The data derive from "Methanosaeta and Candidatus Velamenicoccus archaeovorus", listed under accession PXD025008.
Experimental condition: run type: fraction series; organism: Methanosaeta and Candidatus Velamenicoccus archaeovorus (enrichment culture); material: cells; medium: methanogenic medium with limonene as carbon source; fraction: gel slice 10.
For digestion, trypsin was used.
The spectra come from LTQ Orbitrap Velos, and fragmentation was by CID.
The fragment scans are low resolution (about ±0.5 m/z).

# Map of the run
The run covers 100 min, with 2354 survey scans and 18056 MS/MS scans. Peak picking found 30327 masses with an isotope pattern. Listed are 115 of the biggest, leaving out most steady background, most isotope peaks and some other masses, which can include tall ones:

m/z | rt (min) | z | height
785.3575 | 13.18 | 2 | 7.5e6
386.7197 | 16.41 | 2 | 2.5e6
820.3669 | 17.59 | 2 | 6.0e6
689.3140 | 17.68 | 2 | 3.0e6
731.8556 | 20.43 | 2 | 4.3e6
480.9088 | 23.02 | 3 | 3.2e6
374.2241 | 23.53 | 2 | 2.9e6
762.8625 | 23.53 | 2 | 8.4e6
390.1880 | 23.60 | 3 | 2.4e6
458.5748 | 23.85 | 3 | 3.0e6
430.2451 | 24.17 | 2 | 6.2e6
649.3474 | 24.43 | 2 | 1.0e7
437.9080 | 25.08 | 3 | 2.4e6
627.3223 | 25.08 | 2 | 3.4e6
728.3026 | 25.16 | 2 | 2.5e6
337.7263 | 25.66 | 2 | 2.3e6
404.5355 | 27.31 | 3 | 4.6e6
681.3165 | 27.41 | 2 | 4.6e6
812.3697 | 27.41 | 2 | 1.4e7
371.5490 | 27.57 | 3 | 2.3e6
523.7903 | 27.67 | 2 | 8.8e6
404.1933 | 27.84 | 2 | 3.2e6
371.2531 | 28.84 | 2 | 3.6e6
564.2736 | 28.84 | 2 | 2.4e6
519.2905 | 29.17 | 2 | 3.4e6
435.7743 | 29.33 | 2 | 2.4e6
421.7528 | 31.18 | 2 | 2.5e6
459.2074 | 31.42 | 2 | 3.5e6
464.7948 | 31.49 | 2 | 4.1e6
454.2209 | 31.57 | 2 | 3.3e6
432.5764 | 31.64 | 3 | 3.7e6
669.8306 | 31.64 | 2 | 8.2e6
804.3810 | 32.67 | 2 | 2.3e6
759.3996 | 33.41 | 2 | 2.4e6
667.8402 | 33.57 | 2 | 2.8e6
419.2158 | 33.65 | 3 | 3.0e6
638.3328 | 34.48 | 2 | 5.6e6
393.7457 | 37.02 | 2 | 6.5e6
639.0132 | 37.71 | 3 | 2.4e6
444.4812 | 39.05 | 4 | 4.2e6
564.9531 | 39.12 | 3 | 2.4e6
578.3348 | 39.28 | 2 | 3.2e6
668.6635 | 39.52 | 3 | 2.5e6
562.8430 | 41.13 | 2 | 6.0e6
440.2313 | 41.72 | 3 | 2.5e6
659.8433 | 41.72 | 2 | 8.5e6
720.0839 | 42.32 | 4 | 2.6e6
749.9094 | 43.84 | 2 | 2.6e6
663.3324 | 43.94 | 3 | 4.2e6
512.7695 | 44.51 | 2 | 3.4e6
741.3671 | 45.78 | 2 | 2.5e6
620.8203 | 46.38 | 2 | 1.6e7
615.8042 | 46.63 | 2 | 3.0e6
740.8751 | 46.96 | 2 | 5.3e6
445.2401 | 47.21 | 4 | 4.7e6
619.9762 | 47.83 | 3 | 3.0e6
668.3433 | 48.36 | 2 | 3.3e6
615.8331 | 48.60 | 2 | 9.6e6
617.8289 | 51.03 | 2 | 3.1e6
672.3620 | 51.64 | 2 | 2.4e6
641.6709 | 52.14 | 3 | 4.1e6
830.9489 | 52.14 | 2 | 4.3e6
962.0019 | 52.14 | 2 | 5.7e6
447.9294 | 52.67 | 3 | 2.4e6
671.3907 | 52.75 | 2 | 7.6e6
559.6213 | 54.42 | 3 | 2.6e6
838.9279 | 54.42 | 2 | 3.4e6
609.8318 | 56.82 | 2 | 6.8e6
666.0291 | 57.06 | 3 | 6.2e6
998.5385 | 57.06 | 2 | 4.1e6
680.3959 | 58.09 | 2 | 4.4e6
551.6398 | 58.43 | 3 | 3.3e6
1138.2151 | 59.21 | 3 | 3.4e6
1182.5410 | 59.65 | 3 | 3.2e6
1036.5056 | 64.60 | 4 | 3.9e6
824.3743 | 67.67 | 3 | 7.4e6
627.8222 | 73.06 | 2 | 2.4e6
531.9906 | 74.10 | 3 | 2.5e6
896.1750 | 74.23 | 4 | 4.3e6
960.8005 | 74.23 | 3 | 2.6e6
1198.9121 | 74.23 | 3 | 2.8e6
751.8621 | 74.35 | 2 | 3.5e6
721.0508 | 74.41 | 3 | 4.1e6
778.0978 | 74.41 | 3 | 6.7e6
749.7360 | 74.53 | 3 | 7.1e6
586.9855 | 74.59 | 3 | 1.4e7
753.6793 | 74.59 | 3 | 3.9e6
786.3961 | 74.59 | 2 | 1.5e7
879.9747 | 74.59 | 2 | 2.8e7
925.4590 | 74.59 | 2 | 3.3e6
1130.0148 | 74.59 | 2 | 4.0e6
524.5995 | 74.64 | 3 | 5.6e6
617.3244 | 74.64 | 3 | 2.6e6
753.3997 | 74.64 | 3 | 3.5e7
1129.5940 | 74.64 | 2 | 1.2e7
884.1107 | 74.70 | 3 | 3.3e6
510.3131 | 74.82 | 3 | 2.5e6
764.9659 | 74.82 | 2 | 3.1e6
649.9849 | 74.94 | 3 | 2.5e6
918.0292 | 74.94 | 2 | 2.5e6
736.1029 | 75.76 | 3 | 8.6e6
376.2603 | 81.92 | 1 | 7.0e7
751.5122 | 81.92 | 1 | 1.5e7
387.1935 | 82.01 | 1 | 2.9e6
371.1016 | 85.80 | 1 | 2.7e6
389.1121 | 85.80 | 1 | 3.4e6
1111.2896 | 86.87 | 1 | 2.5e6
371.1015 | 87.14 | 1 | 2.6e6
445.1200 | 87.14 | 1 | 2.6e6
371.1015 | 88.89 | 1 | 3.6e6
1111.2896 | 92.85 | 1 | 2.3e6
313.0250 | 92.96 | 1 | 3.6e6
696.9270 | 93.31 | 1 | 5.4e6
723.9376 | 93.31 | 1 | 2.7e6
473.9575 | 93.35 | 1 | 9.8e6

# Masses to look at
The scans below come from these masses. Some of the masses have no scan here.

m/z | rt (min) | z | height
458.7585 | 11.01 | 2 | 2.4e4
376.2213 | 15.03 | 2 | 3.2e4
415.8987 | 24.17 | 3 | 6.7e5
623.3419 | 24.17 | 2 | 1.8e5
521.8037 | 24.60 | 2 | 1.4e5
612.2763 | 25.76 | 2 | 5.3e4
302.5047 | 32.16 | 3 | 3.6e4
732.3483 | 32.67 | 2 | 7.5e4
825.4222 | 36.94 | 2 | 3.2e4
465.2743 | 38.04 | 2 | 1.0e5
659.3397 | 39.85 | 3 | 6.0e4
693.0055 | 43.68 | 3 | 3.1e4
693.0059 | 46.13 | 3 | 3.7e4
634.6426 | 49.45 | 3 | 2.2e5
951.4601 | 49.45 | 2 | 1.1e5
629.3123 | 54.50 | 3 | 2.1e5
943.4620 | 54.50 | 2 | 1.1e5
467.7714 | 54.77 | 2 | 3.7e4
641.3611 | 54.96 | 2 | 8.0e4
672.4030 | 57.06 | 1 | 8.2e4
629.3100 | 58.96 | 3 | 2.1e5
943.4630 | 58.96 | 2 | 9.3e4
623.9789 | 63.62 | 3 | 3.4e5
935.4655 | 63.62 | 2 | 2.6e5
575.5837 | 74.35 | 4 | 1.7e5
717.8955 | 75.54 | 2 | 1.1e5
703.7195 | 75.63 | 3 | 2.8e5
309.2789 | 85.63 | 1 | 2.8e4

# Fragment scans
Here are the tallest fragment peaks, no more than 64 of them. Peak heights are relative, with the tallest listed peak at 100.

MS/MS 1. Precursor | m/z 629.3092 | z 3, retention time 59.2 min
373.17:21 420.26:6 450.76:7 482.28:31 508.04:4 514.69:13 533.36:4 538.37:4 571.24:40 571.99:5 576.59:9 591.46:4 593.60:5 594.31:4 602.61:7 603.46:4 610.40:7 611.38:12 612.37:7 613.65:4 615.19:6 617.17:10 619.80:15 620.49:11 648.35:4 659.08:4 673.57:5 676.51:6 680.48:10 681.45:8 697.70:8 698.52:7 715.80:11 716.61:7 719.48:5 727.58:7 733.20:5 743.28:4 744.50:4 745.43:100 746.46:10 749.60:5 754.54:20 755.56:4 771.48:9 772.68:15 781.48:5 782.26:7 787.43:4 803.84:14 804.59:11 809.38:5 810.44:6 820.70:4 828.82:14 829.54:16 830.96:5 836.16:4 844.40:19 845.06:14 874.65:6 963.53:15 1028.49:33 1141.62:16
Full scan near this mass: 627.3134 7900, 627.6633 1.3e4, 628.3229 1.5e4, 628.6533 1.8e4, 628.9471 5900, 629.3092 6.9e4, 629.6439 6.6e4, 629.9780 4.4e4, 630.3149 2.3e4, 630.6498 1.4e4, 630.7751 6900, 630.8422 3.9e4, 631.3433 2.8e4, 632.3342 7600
Call: NPIPFEMAQIPGPEM[+15.9949]AK, confident, 99%
Peak labels: 373.17 = y7^2 | 450.76 = b8^2 | 514.69 = b9^2 | 571.24 = b10^2 | 591.46 = y5 | 619.80 = b11^2 | 680.48 = b6-H2O | 745.43 = y7 | 746.46 = y7 M+1 | 781.48 = y14^2 | 1028.49 = b9 | 1141.62 = b10

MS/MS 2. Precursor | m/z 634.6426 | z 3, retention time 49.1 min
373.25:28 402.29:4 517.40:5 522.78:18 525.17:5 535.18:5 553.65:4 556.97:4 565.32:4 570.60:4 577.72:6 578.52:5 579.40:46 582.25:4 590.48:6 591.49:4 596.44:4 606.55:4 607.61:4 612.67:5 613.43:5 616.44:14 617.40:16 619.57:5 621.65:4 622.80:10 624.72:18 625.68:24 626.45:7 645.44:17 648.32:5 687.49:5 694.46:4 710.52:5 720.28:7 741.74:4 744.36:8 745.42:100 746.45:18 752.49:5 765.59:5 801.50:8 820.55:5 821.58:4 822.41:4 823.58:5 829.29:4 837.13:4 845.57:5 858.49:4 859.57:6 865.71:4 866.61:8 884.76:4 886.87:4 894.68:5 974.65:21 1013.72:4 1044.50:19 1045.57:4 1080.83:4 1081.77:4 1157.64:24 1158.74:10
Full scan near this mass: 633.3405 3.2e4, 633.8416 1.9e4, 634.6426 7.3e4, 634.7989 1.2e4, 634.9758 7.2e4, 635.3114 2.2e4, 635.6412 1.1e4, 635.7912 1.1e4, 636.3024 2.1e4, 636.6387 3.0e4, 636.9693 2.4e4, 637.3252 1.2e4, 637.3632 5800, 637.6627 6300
Compared with scan 1, the neutral mass is about 16.00 Da heavier. The peaks in common include scan 1's y7 and y7^2. Moved by the same mass, divided by the ion's charge: that scan's b9 to 1044.50, b9^2 to 522.78, b10 to 1157.64, b10^2 to 579.40.
Call: NPIPFEM[+15.9949]AQIPGPEM[+15.9949]AK, fairly confident, 90%
Peak labels: 373.25 = y7^2 | 522.78 = b9^2 | 579.40 = b10^2 | 648.32 = y6 | 745.42 = y7 | 746.45 = y7 M+1 | 845.57 = b7 | 858.49 = y8 | 894.68 = y16^2 | 1044.50 = b9 | 1045.57 = b9 M+1 | 1157.64 = b10 | 1158.74 = b10 M+1

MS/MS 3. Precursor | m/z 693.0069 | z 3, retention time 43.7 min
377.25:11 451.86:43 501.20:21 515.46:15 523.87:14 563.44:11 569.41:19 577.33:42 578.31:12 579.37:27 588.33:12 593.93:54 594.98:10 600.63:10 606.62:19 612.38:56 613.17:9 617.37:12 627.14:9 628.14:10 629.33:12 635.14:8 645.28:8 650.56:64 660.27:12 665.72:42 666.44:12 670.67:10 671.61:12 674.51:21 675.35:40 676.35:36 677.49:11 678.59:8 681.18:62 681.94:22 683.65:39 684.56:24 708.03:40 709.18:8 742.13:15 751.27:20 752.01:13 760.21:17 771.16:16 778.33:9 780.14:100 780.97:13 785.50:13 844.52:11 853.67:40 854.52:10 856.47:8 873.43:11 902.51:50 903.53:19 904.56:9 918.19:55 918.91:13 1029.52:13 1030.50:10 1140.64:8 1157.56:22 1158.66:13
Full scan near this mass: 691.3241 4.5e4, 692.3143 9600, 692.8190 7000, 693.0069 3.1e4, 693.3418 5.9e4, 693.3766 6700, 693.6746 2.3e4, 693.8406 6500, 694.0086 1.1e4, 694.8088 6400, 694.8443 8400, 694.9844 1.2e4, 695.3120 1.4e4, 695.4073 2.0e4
Call: EIEM[+15.9949]GSDLRQPEVSIAMR, confident, 99%
Peak labels: 377.25 = y3 | 451.86 = y8^2 | 577.33 = y5 | 578.31 = y5 M+1 | 588.33 = b10^2 | 593.93 = y10^2 | 612.38 = y16^3 | 645.28 = b6-H2O | 650.56 = y11^2 | 708.03 = y12^2 | 751.27 = b13^2 or y13^2 | 760.21 = b7-H2O | 778.33 = b7 | 780.14 = y14^2 | 785.50 = b14-H2O^2 | 853.67 = y15^2 | 873.43 = b8-H2O | 902.51 = y8 | 903.53 = y8 M+1 | 918.19 = y16^2

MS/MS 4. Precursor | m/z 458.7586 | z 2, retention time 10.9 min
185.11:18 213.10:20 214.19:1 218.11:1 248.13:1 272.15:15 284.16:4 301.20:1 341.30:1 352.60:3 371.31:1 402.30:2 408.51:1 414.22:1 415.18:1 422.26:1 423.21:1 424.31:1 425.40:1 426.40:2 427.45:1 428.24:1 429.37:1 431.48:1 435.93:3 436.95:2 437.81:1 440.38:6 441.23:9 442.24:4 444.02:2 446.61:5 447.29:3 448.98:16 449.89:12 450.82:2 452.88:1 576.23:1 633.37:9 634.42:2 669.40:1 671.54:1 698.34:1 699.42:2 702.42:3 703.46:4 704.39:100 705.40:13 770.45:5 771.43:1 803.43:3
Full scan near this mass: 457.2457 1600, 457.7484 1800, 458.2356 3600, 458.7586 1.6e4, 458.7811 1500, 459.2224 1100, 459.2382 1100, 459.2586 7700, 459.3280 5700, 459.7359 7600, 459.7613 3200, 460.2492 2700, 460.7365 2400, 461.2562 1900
Call: LVAGEQATK, confident, 99%
Peak labels: 185.11 = a2 | 213.10 = b2 | 284.16 = b3 | 447.29 = y4 | 633.37 = y6 | 634.42 = y6 M+1 | 704.39 = y7 | 705.40 = y7 M+1 | 770.45 = b8 | 771.43 = b8 M+1 | 803.43 = y8

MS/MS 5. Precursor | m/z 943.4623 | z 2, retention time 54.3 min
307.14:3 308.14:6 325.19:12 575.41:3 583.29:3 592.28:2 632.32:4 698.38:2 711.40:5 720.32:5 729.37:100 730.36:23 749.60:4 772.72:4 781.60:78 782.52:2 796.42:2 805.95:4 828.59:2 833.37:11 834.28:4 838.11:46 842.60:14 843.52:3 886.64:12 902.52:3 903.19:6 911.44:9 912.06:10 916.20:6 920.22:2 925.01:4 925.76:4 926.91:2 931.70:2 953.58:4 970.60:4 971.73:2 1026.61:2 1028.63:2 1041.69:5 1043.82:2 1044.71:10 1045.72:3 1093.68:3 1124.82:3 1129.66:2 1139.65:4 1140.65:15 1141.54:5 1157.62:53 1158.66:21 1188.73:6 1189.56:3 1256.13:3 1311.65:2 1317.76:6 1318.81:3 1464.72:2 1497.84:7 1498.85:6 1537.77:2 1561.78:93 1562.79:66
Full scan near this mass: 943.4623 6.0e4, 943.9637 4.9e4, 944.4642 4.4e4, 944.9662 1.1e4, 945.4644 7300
Compared with scan 2, this peptide measures about 16.00 Da lighter. The peaks in common include scan 2's b9 and b10. Moved by the same mass, divided by the ion's charge: scan 2's y6 to 632.32, y7 to 729.37, y8 to 842.60, y16^2 to 886.64.
Call: NPIPFEM[+15.9949]AQIPGPEMAK, confident, 99%
Peak labels: 307.14 = b3-H2O | 308.14 = b3-NH3 | 325.19 = b3 | 575.41 = y5 | 632.32 = y6 | 698.38 = b6 | 711.40 = y7-H2O | 729.37 = y7 | 730.36 = y7 M+1 | 781.60 = y14^2 | 828.59 = b7-NH3 | 838.11 = y15^2 | 842.60 = y8 | 843.52 = y8 M+1 | 886.64 = y16^2 | 953.58 = y9-NH3 | 970.60 = y9 | 971.73 = y9 M+1 | 1026.61 = b9-H2O | 1041.69 = y10 | 1044.71 = b9 | 1045.72 = b9 M+1 | 1139.65 = b10-H2O | 1140.65 = b10-NH3 | 1141.54 = b10-NH3 M+1 | 1157.62 = b10 | 1158.66 = b10 M+1 | 1188.73 = y11 | 1189.56 = y11 M+1 | 1311.65 = b12 | 1317.76 = y12 | 1318.81 = y12 M+1 | 1537.77 = b14 | 1561.78 = y14 | 1562.79 = y14 M+1

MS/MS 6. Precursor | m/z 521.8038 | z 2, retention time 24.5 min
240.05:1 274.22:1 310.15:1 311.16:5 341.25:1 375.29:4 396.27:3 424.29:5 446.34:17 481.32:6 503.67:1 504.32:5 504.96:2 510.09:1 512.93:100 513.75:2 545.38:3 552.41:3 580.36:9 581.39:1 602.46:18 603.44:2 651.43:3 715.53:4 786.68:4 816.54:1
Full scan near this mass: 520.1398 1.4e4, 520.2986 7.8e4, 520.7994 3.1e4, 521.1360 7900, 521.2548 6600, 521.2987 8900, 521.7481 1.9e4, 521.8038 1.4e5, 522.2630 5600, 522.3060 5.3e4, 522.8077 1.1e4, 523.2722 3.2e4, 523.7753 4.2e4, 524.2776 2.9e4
Call: QQALGVATVR, confident, 99%
Peak labels: 274.22 = y2 | 311.16 = b3-NH3 | 375.29 = y3 | 424.29 = b4-NH3 | 446.34 = y4 | 481.32 = b5-NH3 | 512.93 = parent-H2O^2 | 545.38 = y5 | 580.36 = b6-NH3 | 581.39 = b6-NH3 M+1 | 602.46 = y6 | 603.44 = y6 M+1 | 651.43 = b7-NH3 | 715.53 = y7 | 786.68 = y8

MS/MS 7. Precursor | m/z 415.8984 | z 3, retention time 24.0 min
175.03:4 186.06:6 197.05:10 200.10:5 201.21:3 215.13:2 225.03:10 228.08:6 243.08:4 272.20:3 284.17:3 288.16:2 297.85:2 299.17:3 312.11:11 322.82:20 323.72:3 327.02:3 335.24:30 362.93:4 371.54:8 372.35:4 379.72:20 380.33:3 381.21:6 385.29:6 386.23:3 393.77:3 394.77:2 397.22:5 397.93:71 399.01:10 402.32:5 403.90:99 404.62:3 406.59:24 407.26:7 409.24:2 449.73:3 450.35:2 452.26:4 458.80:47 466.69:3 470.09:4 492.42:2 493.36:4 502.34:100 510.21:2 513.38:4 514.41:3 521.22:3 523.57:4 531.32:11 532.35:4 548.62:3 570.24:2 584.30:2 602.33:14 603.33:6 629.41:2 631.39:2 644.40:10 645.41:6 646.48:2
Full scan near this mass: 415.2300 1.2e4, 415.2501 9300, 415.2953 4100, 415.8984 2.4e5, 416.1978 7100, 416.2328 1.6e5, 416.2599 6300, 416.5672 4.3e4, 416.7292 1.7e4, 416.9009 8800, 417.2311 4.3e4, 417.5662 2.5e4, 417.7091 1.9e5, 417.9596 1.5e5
Call: EISSANLEVKR, confident, 99%
Peak labels: 175.03 = y1 | 225.03 = b2-H2O | 243.08 = b2 | 312.11 = b3-H2O | 322.82 = y5^2 | 335.24 = y9^3 | 379.72 = y6^2 | 402.32 = y3 | 406.59 = y7-H2O^2 or y7-NH3^2 | 458.80 = y8^2 | 502.34 = y9^2 | 531.32 = y4 | 532.35 = y4 M+1 | 602.33 = b6 | 603.33 = b6 M+1 | 644.40 = y5

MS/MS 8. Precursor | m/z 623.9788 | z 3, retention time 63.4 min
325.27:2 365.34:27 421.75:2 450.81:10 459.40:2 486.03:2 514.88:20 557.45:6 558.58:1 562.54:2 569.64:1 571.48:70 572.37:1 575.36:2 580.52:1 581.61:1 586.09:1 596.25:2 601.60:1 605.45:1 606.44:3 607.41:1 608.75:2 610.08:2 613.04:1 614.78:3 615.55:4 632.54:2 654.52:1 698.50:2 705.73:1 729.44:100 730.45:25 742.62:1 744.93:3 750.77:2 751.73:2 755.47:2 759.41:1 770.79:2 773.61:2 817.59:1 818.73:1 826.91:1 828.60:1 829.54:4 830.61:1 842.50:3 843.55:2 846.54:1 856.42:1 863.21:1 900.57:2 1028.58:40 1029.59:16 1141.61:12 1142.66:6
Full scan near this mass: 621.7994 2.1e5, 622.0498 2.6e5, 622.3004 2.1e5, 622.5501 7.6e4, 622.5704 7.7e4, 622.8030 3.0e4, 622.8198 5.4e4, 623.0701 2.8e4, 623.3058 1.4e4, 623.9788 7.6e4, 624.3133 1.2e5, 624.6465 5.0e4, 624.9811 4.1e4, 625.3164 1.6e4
Relative to scan 1, this peptide measures about 15.99 Da lighter. Recurring here: that scan's b8^2, b9, b9^2, b10 and b10^2. Shifted by that mass, divided by the ion's charge: that scan's y7 to 729.44, y7^2 to 365.34, y14^2 to 773.61.
Call: NPIPFEMAQIPGPEMAK, confident, 99%
Peak labels: 365.34 = y7^2 | 421.75 = y8^2 | 450.81 = b8^2 | 514.88 = b9^2 | 557.45 = y5-H2O | 558.58 = y5-H2O M+1 | 562.54 = b10-H2O^2 | 571.48 = b10^2 | 632.54 = y6 | 698.50 = b6 | 729.44 = y7 | 730.45 = y7 M+1 | 773.61 = y14^2 | 829.54 = b7 | 830.61 = b7 M+1 | 842.50 = y8 | 843.55 = y8 M+1 | 900.57 = b8 | 1028.58 = b9 | 1029.59 = b9 M+1 | 1141.61 = b10 | 1142.66 = b10 M+1

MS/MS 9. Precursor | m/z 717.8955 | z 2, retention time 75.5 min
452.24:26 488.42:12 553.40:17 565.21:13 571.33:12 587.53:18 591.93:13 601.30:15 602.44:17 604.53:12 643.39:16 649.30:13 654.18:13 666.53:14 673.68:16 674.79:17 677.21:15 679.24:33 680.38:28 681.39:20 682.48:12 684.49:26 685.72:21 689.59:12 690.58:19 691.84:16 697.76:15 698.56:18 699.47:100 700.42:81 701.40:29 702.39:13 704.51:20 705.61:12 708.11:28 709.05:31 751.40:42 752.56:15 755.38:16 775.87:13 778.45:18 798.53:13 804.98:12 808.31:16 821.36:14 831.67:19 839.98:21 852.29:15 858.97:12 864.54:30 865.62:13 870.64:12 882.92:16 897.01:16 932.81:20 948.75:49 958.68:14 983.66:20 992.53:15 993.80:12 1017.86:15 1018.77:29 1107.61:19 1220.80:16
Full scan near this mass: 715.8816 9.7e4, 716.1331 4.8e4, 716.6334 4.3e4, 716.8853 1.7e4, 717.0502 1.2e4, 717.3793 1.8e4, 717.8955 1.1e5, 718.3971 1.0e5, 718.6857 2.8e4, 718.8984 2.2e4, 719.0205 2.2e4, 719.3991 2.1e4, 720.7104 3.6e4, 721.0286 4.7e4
Call: LTLDQLADIFTGK, confident, 99%
Peak labels: 452.24 = y4 | 553.40 = b5-H2O | 571.33 = b5 | 680.38 = y6 | 684.49 = b6 | 709.05 = parent-H2O^2 | 751.40 = y7 | 752.56 = y7 M+1 | 755.38 = b7 | 864.54 = y8 | 865.62 = y8 M+1 | 983.66 = b9 | 992.53 = y9 | 1107.61 = y10 | 1220.80 = y11

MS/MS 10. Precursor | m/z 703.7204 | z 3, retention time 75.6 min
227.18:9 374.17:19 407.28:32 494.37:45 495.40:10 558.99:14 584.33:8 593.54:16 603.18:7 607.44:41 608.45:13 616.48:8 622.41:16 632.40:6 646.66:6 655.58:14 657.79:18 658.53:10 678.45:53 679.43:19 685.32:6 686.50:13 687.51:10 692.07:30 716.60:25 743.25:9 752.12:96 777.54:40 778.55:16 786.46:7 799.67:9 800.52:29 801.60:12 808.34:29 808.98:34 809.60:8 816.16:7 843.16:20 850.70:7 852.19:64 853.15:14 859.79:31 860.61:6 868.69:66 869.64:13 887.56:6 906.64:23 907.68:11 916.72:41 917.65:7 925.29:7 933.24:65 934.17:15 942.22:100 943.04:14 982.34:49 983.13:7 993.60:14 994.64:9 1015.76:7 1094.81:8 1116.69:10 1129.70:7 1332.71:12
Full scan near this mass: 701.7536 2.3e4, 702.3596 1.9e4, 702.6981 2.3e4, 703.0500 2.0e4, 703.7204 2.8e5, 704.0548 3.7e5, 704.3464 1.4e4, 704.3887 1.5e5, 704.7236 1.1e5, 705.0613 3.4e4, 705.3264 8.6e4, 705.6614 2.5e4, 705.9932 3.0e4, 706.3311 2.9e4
Call: ILFPTDLSQTSEVALSFLK, confident, 99%
Peak labels: 227.18 = b2 | 374.17 = b3 | 407.28 = y3 | 494.37 = y4 | 495.40 = y4 M+1 | 558.99 = b10^2 | 593.54 = b11-H2O^2 | 607.44 = y5 | 608.45 = y5 M+1 | 655.58 = y12^2 | 657.79 = b12-H2O^2 | 678.45 = y6 | 679.43 = y6 M+1 | 716.60 = b13^2 | 752.12 = b14^2 | 777.54 = y7 | 778.55 = y7 M+1 | 799.67 = b15-H2O^2 | 800.52 = b7 | 801.60 = b7 M+1 | 808.34 = b15^2 | 843.16 = b16-H2O^2 | 852.19 = b16^2 | 868.69 = y16^2 | 887.56 = b8 | 906.64 = y8 | 907.68 = y8 M+1 | 916.72 = b17-H2O^2 | 942.22 = y17^2 | 982.34 = b18^2 | 993.60 = y9 | 994.64 = y9 M+1 | 1015.76 = b9 | 1094.81 = y10 | 1116.69 = b10 | 1332.71 = b12

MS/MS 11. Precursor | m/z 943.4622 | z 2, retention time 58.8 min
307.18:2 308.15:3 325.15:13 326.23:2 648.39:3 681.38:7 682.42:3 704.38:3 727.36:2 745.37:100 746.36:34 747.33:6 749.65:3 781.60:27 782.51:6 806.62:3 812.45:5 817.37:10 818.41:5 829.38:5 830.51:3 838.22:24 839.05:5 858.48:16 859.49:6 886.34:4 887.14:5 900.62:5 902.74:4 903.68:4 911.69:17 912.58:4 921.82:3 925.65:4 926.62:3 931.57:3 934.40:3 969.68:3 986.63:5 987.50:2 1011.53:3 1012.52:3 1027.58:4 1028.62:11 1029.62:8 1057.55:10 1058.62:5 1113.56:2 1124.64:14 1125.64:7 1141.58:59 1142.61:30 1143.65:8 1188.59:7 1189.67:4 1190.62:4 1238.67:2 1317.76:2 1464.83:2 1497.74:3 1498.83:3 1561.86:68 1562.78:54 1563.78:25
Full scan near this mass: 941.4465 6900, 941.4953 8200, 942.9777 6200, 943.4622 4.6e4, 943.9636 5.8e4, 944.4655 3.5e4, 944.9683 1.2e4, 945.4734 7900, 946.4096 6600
The same precursor as scan 5, but 5 min later. A modification may sit on another residue here, which would move the fragments between the two sites. The peaks in common include scan 5's b3, y11, y12, y14, y14^2 and y15^2.
Call: NPIPFEMAQIPGPEM[+15.9949]AK, confident, 99%
Peak labels: 307.18 = b3-H2O | 308.15 = b3-NH3 | 325.15 = b3 | 648.39 = y6 | 681.38 = b6-NH3 | 682.42 = b6-NH3 M+1 | 727.36 = y7-H2O | 745.37 = y7 | 746.36 = y7 M+1 | 781.60 = y14^2 | 812.45 = b7-NH3 | 829.38 = b7 | 830.51 = b7 M+1 | 838.22 = y15^2 | 858.48 = y8 | 859.49 = y8 M+1 | 986.63 = y9 | 987.50 = y9 M+1 | 1011.53 = b9-NH3 | 1028.62 = b9 | 1029.62 = b9 M+1 | 1057.55 = y10 | 1058.62 = y10 M+1 | 1113.56 = a10 | 1124.64 = b10-NH3 | 1125.64 = b10-NH3 M+1 | 1141.58 = b10 | 1142.61 = b10 M+1 | 1188.59 = y11 | 1189.67 = y11 M+1 | 1238.67 = b11 | 1317.76 = y12 | 1464.83 = y13 | 1561.86 = y14 | 1562.78 = y14 M+1

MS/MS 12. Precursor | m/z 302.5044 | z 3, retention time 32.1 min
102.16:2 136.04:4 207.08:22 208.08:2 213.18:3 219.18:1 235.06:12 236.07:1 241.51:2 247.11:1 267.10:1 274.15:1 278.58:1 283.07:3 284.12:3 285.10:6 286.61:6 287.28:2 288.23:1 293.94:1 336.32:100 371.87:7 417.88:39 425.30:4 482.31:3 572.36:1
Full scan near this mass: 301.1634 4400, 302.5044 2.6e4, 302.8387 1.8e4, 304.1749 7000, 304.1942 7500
Call: AYVFHLR, confident, 99%
Peak labels: 136.04 = immonium Y | 207.08 = a2 | 213.18 = y3^2 | 235.06 = b2 | 286.61 = y4^2 | 336.32 = y5^2 | 417.88 = y6^2 | 425.30 = y3

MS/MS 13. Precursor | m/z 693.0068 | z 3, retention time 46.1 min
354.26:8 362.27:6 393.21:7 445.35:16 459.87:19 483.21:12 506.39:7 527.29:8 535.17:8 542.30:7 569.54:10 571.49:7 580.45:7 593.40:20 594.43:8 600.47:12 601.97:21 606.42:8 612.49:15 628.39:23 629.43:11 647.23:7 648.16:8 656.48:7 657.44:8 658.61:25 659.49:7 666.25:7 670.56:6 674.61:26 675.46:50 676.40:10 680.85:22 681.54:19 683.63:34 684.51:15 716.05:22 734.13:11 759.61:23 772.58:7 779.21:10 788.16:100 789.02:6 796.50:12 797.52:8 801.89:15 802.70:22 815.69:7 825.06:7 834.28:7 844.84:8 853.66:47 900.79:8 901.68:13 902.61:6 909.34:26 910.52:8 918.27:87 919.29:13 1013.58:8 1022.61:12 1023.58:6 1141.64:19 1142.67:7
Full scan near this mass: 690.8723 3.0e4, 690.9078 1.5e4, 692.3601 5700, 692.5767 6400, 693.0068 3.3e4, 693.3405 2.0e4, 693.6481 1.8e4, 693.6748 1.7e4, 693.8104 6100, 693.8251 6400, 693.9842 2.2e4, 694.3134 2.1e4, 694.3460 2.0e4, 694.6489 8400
Call: EIEMGSDLRQPEVSIAM[+15.9949]R, confident, 99%
Peak labels: 354.26 = b3-H2O | 393.21 = y3 | 459.87 = y8^2 | 506.39 = y4 | 542.30 = b5-H2O | 569.54 = y15^3 | 580.45 = b10^2 | 593.40 = y5 | 594.43 = y5 M+1 | 601.97 = y10^2 | 612.49 = y16^3 | 647.23 = b6 | 658.61 = y11^2 | 716.05 = y12^2 | 759.61 = y13^2 | 788.16 = y14^2 | 853.66 = y15^2 | 918.27 = y16^2 or y8

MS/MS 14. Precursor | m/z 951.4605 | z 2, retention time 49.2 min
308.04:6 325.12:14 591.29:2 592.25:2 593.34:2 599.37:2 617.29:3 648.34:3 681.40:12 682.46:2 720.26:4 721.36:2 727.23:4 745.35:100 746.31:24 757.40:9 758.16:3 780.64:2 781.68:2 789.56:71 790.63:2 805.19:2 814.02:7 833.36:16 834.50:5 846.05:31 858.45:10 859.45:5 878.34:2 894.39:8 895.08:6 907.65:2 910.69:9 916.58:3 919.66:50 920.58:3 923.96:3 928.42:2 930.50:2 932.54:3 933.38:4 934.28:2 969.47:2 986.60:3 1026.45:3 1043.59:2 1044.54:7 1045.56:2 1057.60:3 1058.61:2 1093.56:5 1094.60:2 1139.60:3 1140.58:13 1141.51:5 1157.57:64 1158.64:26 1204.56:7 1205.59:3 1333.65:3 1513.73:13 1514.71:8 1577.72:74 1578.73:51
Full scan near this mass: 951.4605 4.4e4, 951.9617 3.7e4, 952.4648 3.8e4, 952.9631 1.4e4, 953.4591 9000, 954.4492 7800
The same neutral mass as scan 2, in a different charge state and at about the same time. Shared peaks include that scan's b9, b10, y6, y7, y8 and y16^2.
Call: NPIPFEM[+15.9949]AQIPGPEM[+15.9949]AK, confident, 99%
Peak labels: 325.12 = b3 | 591.29 = y5 | 648.34 = y6 | 681.40 = b6-NH3 | 682.46 = b6-NH3 M+1 | 745.35 = y7 | 746.31 = y7 M+1 | 789.56 = y14^2 | 846.05 = y15^2 | 858.45 = y8 | 859.45 = y8 M+1 | 894.39 = y16^2 | 969.47 = y9-NH3 | 986.60 = y9 | 1026.45 = b9-H2O | 1044.54 = b9 | 1045.56 = b9 M+1 | 1057.60 = y10 | 1058.61 = y10 M+1 | 1139.60 = b10-H2O | 1140.58 = b10-NH3 | 1141.51 = b10-NH3 M+1 | 1157.57 = b10 | 1158.64 = b10 M+1 | 1204.56 = y11 | 1205.59 = y11 M+1 | 1333.65 = y12 | 1577.72 = y14 | 1578.73 = y14 M+1

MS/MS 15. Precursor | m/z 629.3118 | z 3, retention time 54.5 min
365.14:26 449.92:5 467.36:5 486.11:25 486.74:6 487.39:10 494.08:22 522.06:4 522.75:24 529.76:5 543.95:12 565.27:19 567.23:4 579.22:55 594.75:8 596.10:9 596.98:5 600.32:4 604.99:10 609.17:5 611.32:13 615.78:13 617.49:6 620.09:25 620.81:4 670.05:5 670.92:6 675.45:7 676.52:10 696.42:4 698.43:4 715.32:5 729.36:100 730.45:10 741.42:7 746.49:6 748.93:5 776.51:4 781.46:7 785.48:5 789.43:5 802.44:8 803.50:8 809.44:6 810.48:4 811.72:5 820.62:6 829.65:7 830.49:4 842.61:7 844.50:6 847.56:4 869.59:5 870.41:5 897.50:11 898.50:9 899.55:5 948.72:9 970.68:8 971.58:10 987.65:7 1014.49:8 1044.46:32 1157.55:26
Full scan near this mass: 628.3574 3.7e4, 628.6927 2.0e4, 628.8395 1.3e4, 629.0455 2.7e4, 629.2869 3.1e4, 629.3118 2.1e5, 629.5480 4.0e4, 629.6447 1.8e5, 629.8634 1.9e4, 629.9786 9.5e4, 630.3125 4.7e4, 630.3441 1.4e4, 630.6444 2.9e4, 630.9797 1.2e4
The same neutral mass as scan 5, at another charge and at about the same time. The peaks in common include that scan's b6, b9, b10, y7, y8, y9 and y14^2.
Call: NPIPFEM[+15.9949]AQIPGPEMAK, fairly confident, 90%
Peak labels: 365.14 = y7^2 | 486.11 = y9^2 | 522.75 = b9^2 | 579.22 = b10^2 | 594.75 = y11^2 | 698.43 = b6 | 729.36 = y7 | 730.45 = y7 M+1 | 781.46 = y14^2 | 842.61 = y8 | 970.68 = y9 | 1044.46 = b9 | 1157.55 = b10

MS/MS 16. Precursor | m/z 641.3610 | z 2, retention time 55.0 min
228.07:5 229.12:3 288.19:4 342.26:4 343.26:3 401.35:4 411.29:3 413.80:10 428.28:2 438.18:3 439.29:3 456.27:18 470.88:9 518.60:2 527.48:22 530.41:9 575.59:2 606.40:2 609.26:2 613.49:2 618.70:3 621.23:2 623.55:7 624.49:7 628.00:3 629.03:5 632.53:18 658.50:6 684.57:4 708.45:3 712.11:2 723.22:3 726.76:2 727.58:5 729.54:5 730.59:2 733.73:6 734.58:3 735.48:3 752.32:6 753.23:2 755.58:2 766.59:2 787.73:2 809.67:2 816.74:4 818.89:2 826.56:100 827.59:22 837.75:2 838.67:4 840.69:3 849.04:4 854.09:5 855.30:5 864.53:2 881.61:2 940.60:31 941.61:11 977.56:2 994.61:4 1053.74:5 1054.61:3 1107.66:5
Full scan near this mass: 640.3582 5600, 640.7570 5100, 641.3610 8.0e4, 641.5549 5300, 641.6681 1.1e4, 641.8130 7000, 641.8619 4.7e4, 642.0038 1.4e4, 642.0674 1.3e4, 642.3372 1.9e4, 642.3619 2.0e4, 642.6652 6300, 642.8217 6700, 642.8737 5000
Call: LDINPAQEILR, confident, 99%
Peak labels: 288.19 = y2 | 342.26 = b3 | 401.35 = y3 | 413.80 = y7^2 | 428.28 = a4 | 456.27 = b4 | 470.88 = y8^2 | 527.48 = y9^2 | 530.41 = y4 | 606.40 = b6-H2O | 632.53 = parent-H2O^2 | 658.50 = y5 | 729.54 = y6 | 730.59 = y6 M+1 | 735.48 = b7-NH3 | 826.56 = y7 | 827.59 = y7 M+1 | 864.53 = b8-NH3 | 881.61 = b8 | 940.60 = y8 | 941.61 = y8 M+1 | 977.56 = b9-NH3 | 994.61 = b9 | 1053.74 = y9 | 1054.61 = y9 M+1 | 1107.66 = b10

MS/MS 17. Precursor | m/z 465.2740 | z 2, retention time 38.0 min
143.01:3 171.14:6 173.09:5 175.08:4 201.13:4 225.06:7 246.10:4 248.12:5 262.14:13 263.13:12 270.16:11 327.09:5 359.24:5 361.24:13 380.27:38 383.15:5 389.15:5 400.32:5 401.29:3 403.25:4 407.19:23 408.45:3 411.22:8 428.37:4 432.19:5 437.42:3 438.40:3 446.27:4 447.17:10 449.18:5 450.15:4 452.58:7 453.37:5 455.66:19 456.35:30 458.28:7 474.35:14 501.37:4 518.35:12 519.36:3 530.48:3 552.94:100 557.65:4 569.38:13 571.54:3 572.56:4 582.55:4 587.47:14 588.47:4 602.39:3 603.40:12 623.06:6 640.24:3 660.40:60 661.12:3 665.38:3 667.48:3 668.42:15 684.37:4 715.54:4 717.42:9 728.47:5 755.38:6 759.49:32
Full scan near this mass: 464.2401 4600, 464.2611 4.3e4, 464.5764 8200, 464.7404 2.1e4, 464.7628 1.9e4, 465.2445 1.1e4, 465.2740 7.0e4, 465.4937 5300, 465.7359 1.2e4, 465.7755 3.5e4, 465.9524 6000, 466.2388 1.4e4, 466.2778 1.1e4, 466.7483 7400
Call: GLVGEIVSR, confident, 99%
Peak labels: 171.14 = b2 | 175.08 = y1 | 262.14 = y2 | 270.16 = b3 | 361.24 = y3 | 380.27 = y7^2 | 474.35 = y4 | 569.38 = b6 | 603.40 = y5 | 660.40 = y6 | 668.42 = b7 | 755.38 = b8 | 759.49 = y7

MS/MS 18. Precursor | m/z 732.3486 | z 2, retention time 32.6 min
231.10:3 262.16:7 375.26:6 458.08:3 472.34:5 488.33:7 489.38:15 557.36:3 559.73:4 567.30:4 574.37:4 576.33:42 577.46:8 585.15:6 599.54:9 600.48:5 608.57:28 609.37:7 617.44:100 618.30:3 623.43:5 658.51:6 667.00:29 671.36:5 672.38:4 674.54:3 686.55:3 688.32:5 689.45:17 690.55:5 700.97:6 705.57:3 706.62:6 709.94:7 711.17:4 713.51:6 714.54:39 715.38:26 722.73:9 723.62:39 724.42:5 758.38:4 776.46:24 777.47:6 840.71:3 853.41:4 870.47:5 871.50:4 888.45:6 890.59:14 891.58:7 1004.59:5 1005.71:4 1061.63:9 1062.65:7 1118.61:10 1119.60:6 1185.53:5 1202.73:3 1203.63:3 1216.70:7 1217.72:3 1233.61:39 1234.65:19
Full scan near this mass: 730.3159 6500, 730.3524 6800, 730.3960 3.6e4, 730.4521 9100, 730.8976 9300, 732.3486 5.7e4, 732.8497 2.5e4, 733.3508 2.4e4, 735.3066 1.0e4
Call: MVN[+0.9840]GGNNSLSNLSR, fairly confident, 95%
Peak labels: 231.10 = b2 | 262.16 = y2 | 472.34 = y4-NH3 | 489.38 = y4 | 557.36 = b6-NH3 | 574.37 = b6 | 576.33 = y5 | 577.46 = y5 M+1 | 608.57 = y12-H2O^2 | 617.44 = y12^2 | 667.00 = y13^2 | 688.32 = b7 | 689.45 = y6 | 690.55 = y6 M+1 | 723.62 = parent-H2O^2 | 776.46 = y7 | 777.47 = y7 M+1 | 870.47 = b9-H2O | 888.45 = b9 | 890.59 = y8 | 891.58 = y8 M+1 | 1004.59 = y9 | 1061.63 = y10 | 1062.65 = y10 M+1 | 1118.61 = y11 | 1119.60 = y11 M+1 | 1185.53 = b12-NH3 | 1202.73 = b12 | 1216.70 = y12-NH3 | 1217.72 = y12-NH3 M+1 | 1233.61 = y12 | 1234.65 = y12 M+1

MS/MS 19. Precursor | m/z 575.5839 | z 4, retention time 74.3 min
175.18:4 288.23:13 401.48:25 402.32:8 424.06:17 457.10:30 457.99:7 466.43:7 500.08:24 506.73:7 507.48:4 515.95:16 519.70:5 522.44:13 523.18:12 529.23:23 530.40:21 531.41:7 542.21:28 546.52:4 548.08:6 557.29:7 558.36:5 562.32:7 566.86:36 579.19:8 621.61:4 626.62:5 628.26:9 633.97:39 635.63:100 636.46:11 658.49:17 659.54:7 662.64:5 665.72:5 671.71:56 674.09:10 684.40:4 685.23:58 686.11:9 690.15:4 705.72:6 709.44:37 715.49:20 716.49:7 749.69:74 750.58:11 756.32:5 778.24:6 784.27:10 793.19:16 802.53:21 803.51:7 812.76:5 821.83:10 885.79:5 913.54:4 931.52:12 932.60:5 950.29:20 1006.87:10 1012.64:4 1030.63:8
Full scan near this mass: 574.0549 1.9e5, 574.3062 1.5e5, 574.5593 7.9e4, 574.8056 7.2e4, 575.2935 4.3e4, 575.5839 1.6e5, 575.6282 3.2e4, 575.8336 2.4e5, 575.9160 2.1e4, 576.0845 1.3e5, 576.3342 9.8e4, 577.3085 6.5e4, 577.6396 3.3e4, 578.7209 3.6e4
Call: AGHKLPTPIQIIVESGQELIR, confident, 99%
Peak labels: 175.18 = y1 | 288.23 = y2 | 401.48 = y3 | 402.32 = y3 M+1 | 424.06 = b12^3 | 457.10 = b13^3 | 466.43 = y8^2 | 500.08 = b14^3 | 507.48 = b5 | 515.95 = y9^2 | 522.44 = b10^2 | 529.23 = b15^3 | 530.40 = y4 | 531.41 = y4 M+1 | 579.19 = b11^2 | 633.97 = b18^3 | 635.63 = b12^2 | 658.49 = y5 | 659.54 = y5 M+1 | 671.71 = b19^3 | 685.23 = b13^2 | 709.44 = b20^3 | 715.49 = y6 | 716.49 = y6 M+1 | 749.69 = y13^2 or b14^2 | 784.27 = b15-H2O^2 | 793.19 = b15^2 | 802.53 = y7 or b8 | 821.83 = b16^2 | 885.79 = b17^2 | 913.54 = y8-H2O | 931.52 = y8 | 932.60 = y8 M+1 | 950.29 = b18^2 | 1006.87 = b19^2 | 1012.64 = y9-H2O | 1030.63 = y9

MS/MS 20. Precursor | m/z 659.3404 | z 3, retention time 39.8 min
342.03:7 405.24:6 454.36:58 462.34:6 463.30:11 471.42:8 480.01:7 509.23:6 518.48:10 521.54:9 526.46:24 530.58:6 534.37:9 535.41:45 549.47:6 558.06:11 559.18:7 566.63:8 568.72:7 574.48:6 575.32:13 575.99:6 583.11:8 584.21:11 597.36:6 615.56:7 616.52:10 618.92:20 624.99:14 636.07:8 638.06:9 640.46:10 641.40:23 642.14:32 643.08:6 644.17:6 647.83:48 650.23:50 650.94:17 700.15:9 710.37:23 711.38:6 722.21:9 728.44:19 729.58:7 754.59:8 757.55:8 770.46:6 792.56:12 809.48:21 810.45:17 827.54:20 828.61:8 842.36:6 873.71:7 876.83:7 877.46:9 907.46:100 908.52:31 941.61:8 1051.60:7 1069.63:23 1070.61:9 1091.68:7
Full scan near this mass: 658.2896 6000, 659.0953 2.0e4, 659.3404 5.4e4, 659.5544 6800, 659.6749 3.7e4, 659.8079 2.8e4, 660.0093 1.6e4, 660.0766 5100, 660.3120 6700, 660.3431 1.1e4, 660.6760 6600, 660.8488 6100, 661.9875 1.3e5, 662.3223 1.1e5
Call: ETDRIIVNQPFEATNTK, confident, 99%
Peak labels: 454.36 = y8^2 | 462.34 = b8-H2O^2 | 463.30 = y4 | 471.42 = b8^2 | 518.48 = y9^2 | 526.46 = b9-H2O^2 | 534.37 = y5 | 535.41 = b9^2 | 584.21 = b10^2 | 597.36 = b5-H2O | 624.99 = y11^2 | 710.37 = b6-H2O | 722.21 = b12^2 | 728.44 = b6 | 729.58 = b6 M+1 | 757.55 = b13^2 | 809.48 = b7-H2O | 827.54 = b7 | 828.61 = b7 M+1 | 873.71 = y15^2 | 907.46 = y8 | 908.52 = y8 M+1 | 941.61 = b8 | 1051.60 = b9-H2O | 1069.63 = b9 | 1070.61 = b9 M+1

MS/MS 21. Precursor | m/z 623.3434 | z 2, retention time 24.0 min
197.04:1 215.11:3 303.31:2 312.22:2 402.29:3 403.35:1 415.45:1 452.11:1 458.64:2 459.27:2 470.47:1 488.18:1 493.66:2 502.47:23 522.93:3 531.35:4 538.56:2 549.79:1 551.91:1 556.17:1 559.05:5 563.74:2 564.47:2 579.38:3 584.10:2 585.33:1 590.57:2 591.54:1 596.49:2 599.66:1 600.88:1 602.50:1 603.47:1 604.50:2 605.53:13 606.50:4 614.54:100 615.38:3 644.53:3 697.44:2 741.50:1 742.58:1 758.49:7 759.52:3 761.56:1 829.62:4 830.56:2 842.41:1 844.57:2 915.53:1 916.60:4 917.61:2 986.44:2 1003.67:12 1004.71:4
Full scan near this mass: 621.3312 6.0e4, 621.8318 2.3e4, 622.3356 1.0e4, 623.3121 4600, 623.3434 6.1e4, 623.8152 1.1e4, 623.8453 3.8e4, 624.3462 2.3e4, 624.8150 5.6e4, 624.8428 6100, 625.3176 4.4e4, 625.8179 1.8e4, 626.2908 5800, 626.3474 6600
Same neutral mass as scan 7, in a different charge state and at about the same time. The peaks in common include scan 7's y3, y4, y5 and y9^2.
Call: EISSANLEVKR, confident, 99%
Peak labels: 215.11 = a2 | 402.29 = y3 | 403.35 = y3 M+1 | 502.47 = y9^2 | 531.35 = y4 | 559.05 = y10^2 | 614.54 = parent-H2O^2 | 644.53 = y5 | 758.49 = y6 | 759.52 = y6 M+1 | 829.62 = y7 | 830.56 = y7 M+1 | 844.57 = b8 | 916.60 = y8 | 917.61 = y8 M+1 | 1003.67 = y9 | 1004.71 = y9 M+1

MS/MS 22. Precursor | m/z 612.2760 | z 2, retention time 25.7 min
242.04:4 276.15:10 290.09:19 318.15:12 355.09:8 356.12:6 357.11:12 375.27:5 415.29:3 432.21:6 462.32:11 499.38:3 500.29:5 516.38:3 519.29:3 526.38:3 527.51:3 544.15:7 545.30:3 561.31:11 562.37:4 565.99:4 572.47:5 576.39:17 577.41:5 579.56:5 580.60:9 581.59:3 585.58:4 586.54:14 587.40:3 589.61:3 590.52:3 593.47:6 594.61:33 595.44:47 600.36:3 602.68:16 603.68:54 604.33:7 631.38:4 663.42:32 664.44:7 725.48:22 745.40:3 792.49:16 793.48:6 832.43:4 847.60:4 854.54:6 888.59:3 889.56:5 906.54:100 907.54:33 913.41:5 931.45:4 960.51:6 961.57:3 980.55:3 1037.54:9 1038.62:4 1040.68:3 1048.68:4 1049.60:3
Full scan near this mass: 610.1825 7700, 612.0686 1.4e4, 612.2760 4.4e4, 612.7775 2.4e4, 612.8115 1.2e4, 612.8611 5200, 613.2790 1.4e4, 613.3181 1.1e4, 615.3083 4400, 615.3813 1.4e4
Call: WMNESNSVTR, confident, 99%
Peak labels: 276.15 = y2 | 290.09 = a2 | 318.15 = b2 | 375.27 = y3 | 415.29 = b3-NH3 | 432.21 = b3 | 462.32 = y4 | 519.29 = y9^2 | 561.31 = b4 | 562.37 = b4 M+1 | 576.39 = y5 | 577.41 = y5 M+1 | 603.68 = parent-H2O^2 | 631.38 = b5-NH3 | 663.42 = y6 | 664.44 = y6 M+1 | 745.40 = b6-NH3 | 792.49 = y7 | 793.48 = y7 M+1 | 832.43 = b7-NH3 | 889.56 = y8-NH3 | 906.54 = y8 | 907.54 = y8 M+1 | 931.45 = b8-NH3 | 1037.54 = y9 | 1038.62 = y9 M+1

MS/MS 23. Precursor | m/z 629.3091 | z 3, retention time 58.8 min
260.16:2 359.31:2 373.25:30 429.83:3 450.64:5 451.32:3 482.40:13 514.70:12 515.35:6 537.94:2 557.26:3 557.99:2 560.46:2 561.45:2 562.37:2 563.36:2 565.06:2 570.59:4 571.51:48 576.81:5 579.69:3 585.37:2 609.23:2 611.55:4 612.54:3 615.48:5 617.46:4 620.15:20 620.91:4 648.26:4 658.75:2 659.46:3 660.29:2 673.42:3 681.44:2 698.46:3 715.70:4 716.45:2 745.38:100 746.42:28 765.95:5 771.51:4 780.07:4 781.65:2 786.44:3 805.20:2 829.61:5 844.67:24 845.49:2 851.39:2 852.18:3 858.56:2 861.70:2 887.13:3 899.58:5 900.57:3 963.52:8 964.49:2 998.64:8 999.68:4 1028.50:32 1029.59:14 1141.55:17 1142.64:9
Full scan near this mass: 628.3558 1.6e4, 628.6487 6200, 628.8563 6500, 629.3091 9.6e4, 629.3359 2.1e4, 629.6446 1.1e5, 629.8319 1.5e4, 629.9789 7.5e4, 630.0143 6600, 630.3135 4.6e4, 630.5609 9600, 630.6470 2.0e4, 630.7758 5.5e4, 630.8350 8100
Same precursor as scan 1 and at about the same time. Shared peaks include that scan's b9, b9^2, b10, b10^2, b11^2, y7 and y7^2.
Call: NPIPFEMAQIPGPEM[+15.9949]AK, confident, 99%
Peak labels: 373.25 = y7^2 | 429.83 = y8^2 | 514.70 = b9^2 | 571.51 = b10^2 | 620.15 = b11^2 | 659.46 = y12^2 | 698.46 = b6 | 745.38 = y7 | 746.42 = y7 M+1 | 858.56 = y8 | 1028.50 = b9 | 1029.59 = b9 M+1 | 1141.55 = b10 | 1142.64 = b10 M+1

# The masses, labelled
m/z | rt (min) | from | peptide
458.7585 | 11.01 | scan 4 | LVAGEQATK
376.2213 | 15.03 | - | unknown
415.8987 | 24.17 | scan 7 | EISSANLEVKR
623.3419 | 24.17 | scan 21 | EISSANLEVKR
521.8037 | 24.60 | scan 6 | QQALGVATVR
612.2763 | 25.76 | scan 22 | WMNESNSVTR
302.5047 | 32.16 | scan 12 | AYVFHLR
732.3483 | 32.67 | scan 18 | MVN[+0.9840]GGNNSLSNLSR
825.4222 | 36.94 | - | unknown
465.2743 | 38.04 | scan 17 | GLVGEIVSR
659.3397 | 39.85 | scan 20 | ETDRIIVNQPFEATNTK
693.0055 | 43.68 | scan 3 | EIEM[+15.9949]GSDLRQPEVSIAMR
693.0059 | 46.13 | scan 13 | EIEMGSDLRQPEVSIAM[+15.9949]R
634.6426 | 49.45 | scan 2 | NPIPFEM[+15.9949]AQIPGPEM[+15.9949]AK
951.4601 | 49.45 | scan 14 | NPIPFEM[+15.9949]AQIPGPEM[+15.9949]AK
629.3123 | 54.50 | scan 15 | NPIPFEM[+15.9949]AQIPGPEMAK
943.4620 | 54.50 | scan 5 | NPIPFEM[+15.9949]AQIPGPEMAK
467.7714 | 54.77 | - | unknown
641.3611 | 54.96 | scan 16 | LDINPAQEILR
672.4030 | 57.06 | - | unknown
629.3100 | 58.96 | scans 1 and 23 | NPIPFEMAQIPGPEM[+15.9949]AK
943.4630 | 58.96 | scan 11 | NPIPFEMAQIPGPEM[+15.9949]AK
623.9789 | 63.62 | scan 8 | NPIPFEMAQIPGPEMAK
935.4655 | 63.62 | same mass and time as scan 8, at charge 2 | NPIPFEMAQIPGPEMAK
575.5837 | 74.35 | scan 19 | AGHKLPTPIQIIVESGQELIR
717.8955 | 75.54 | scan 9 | LTLDQLADIFTGK
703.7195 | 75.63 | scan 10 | ILFPTDLSQTSEVALSFLK
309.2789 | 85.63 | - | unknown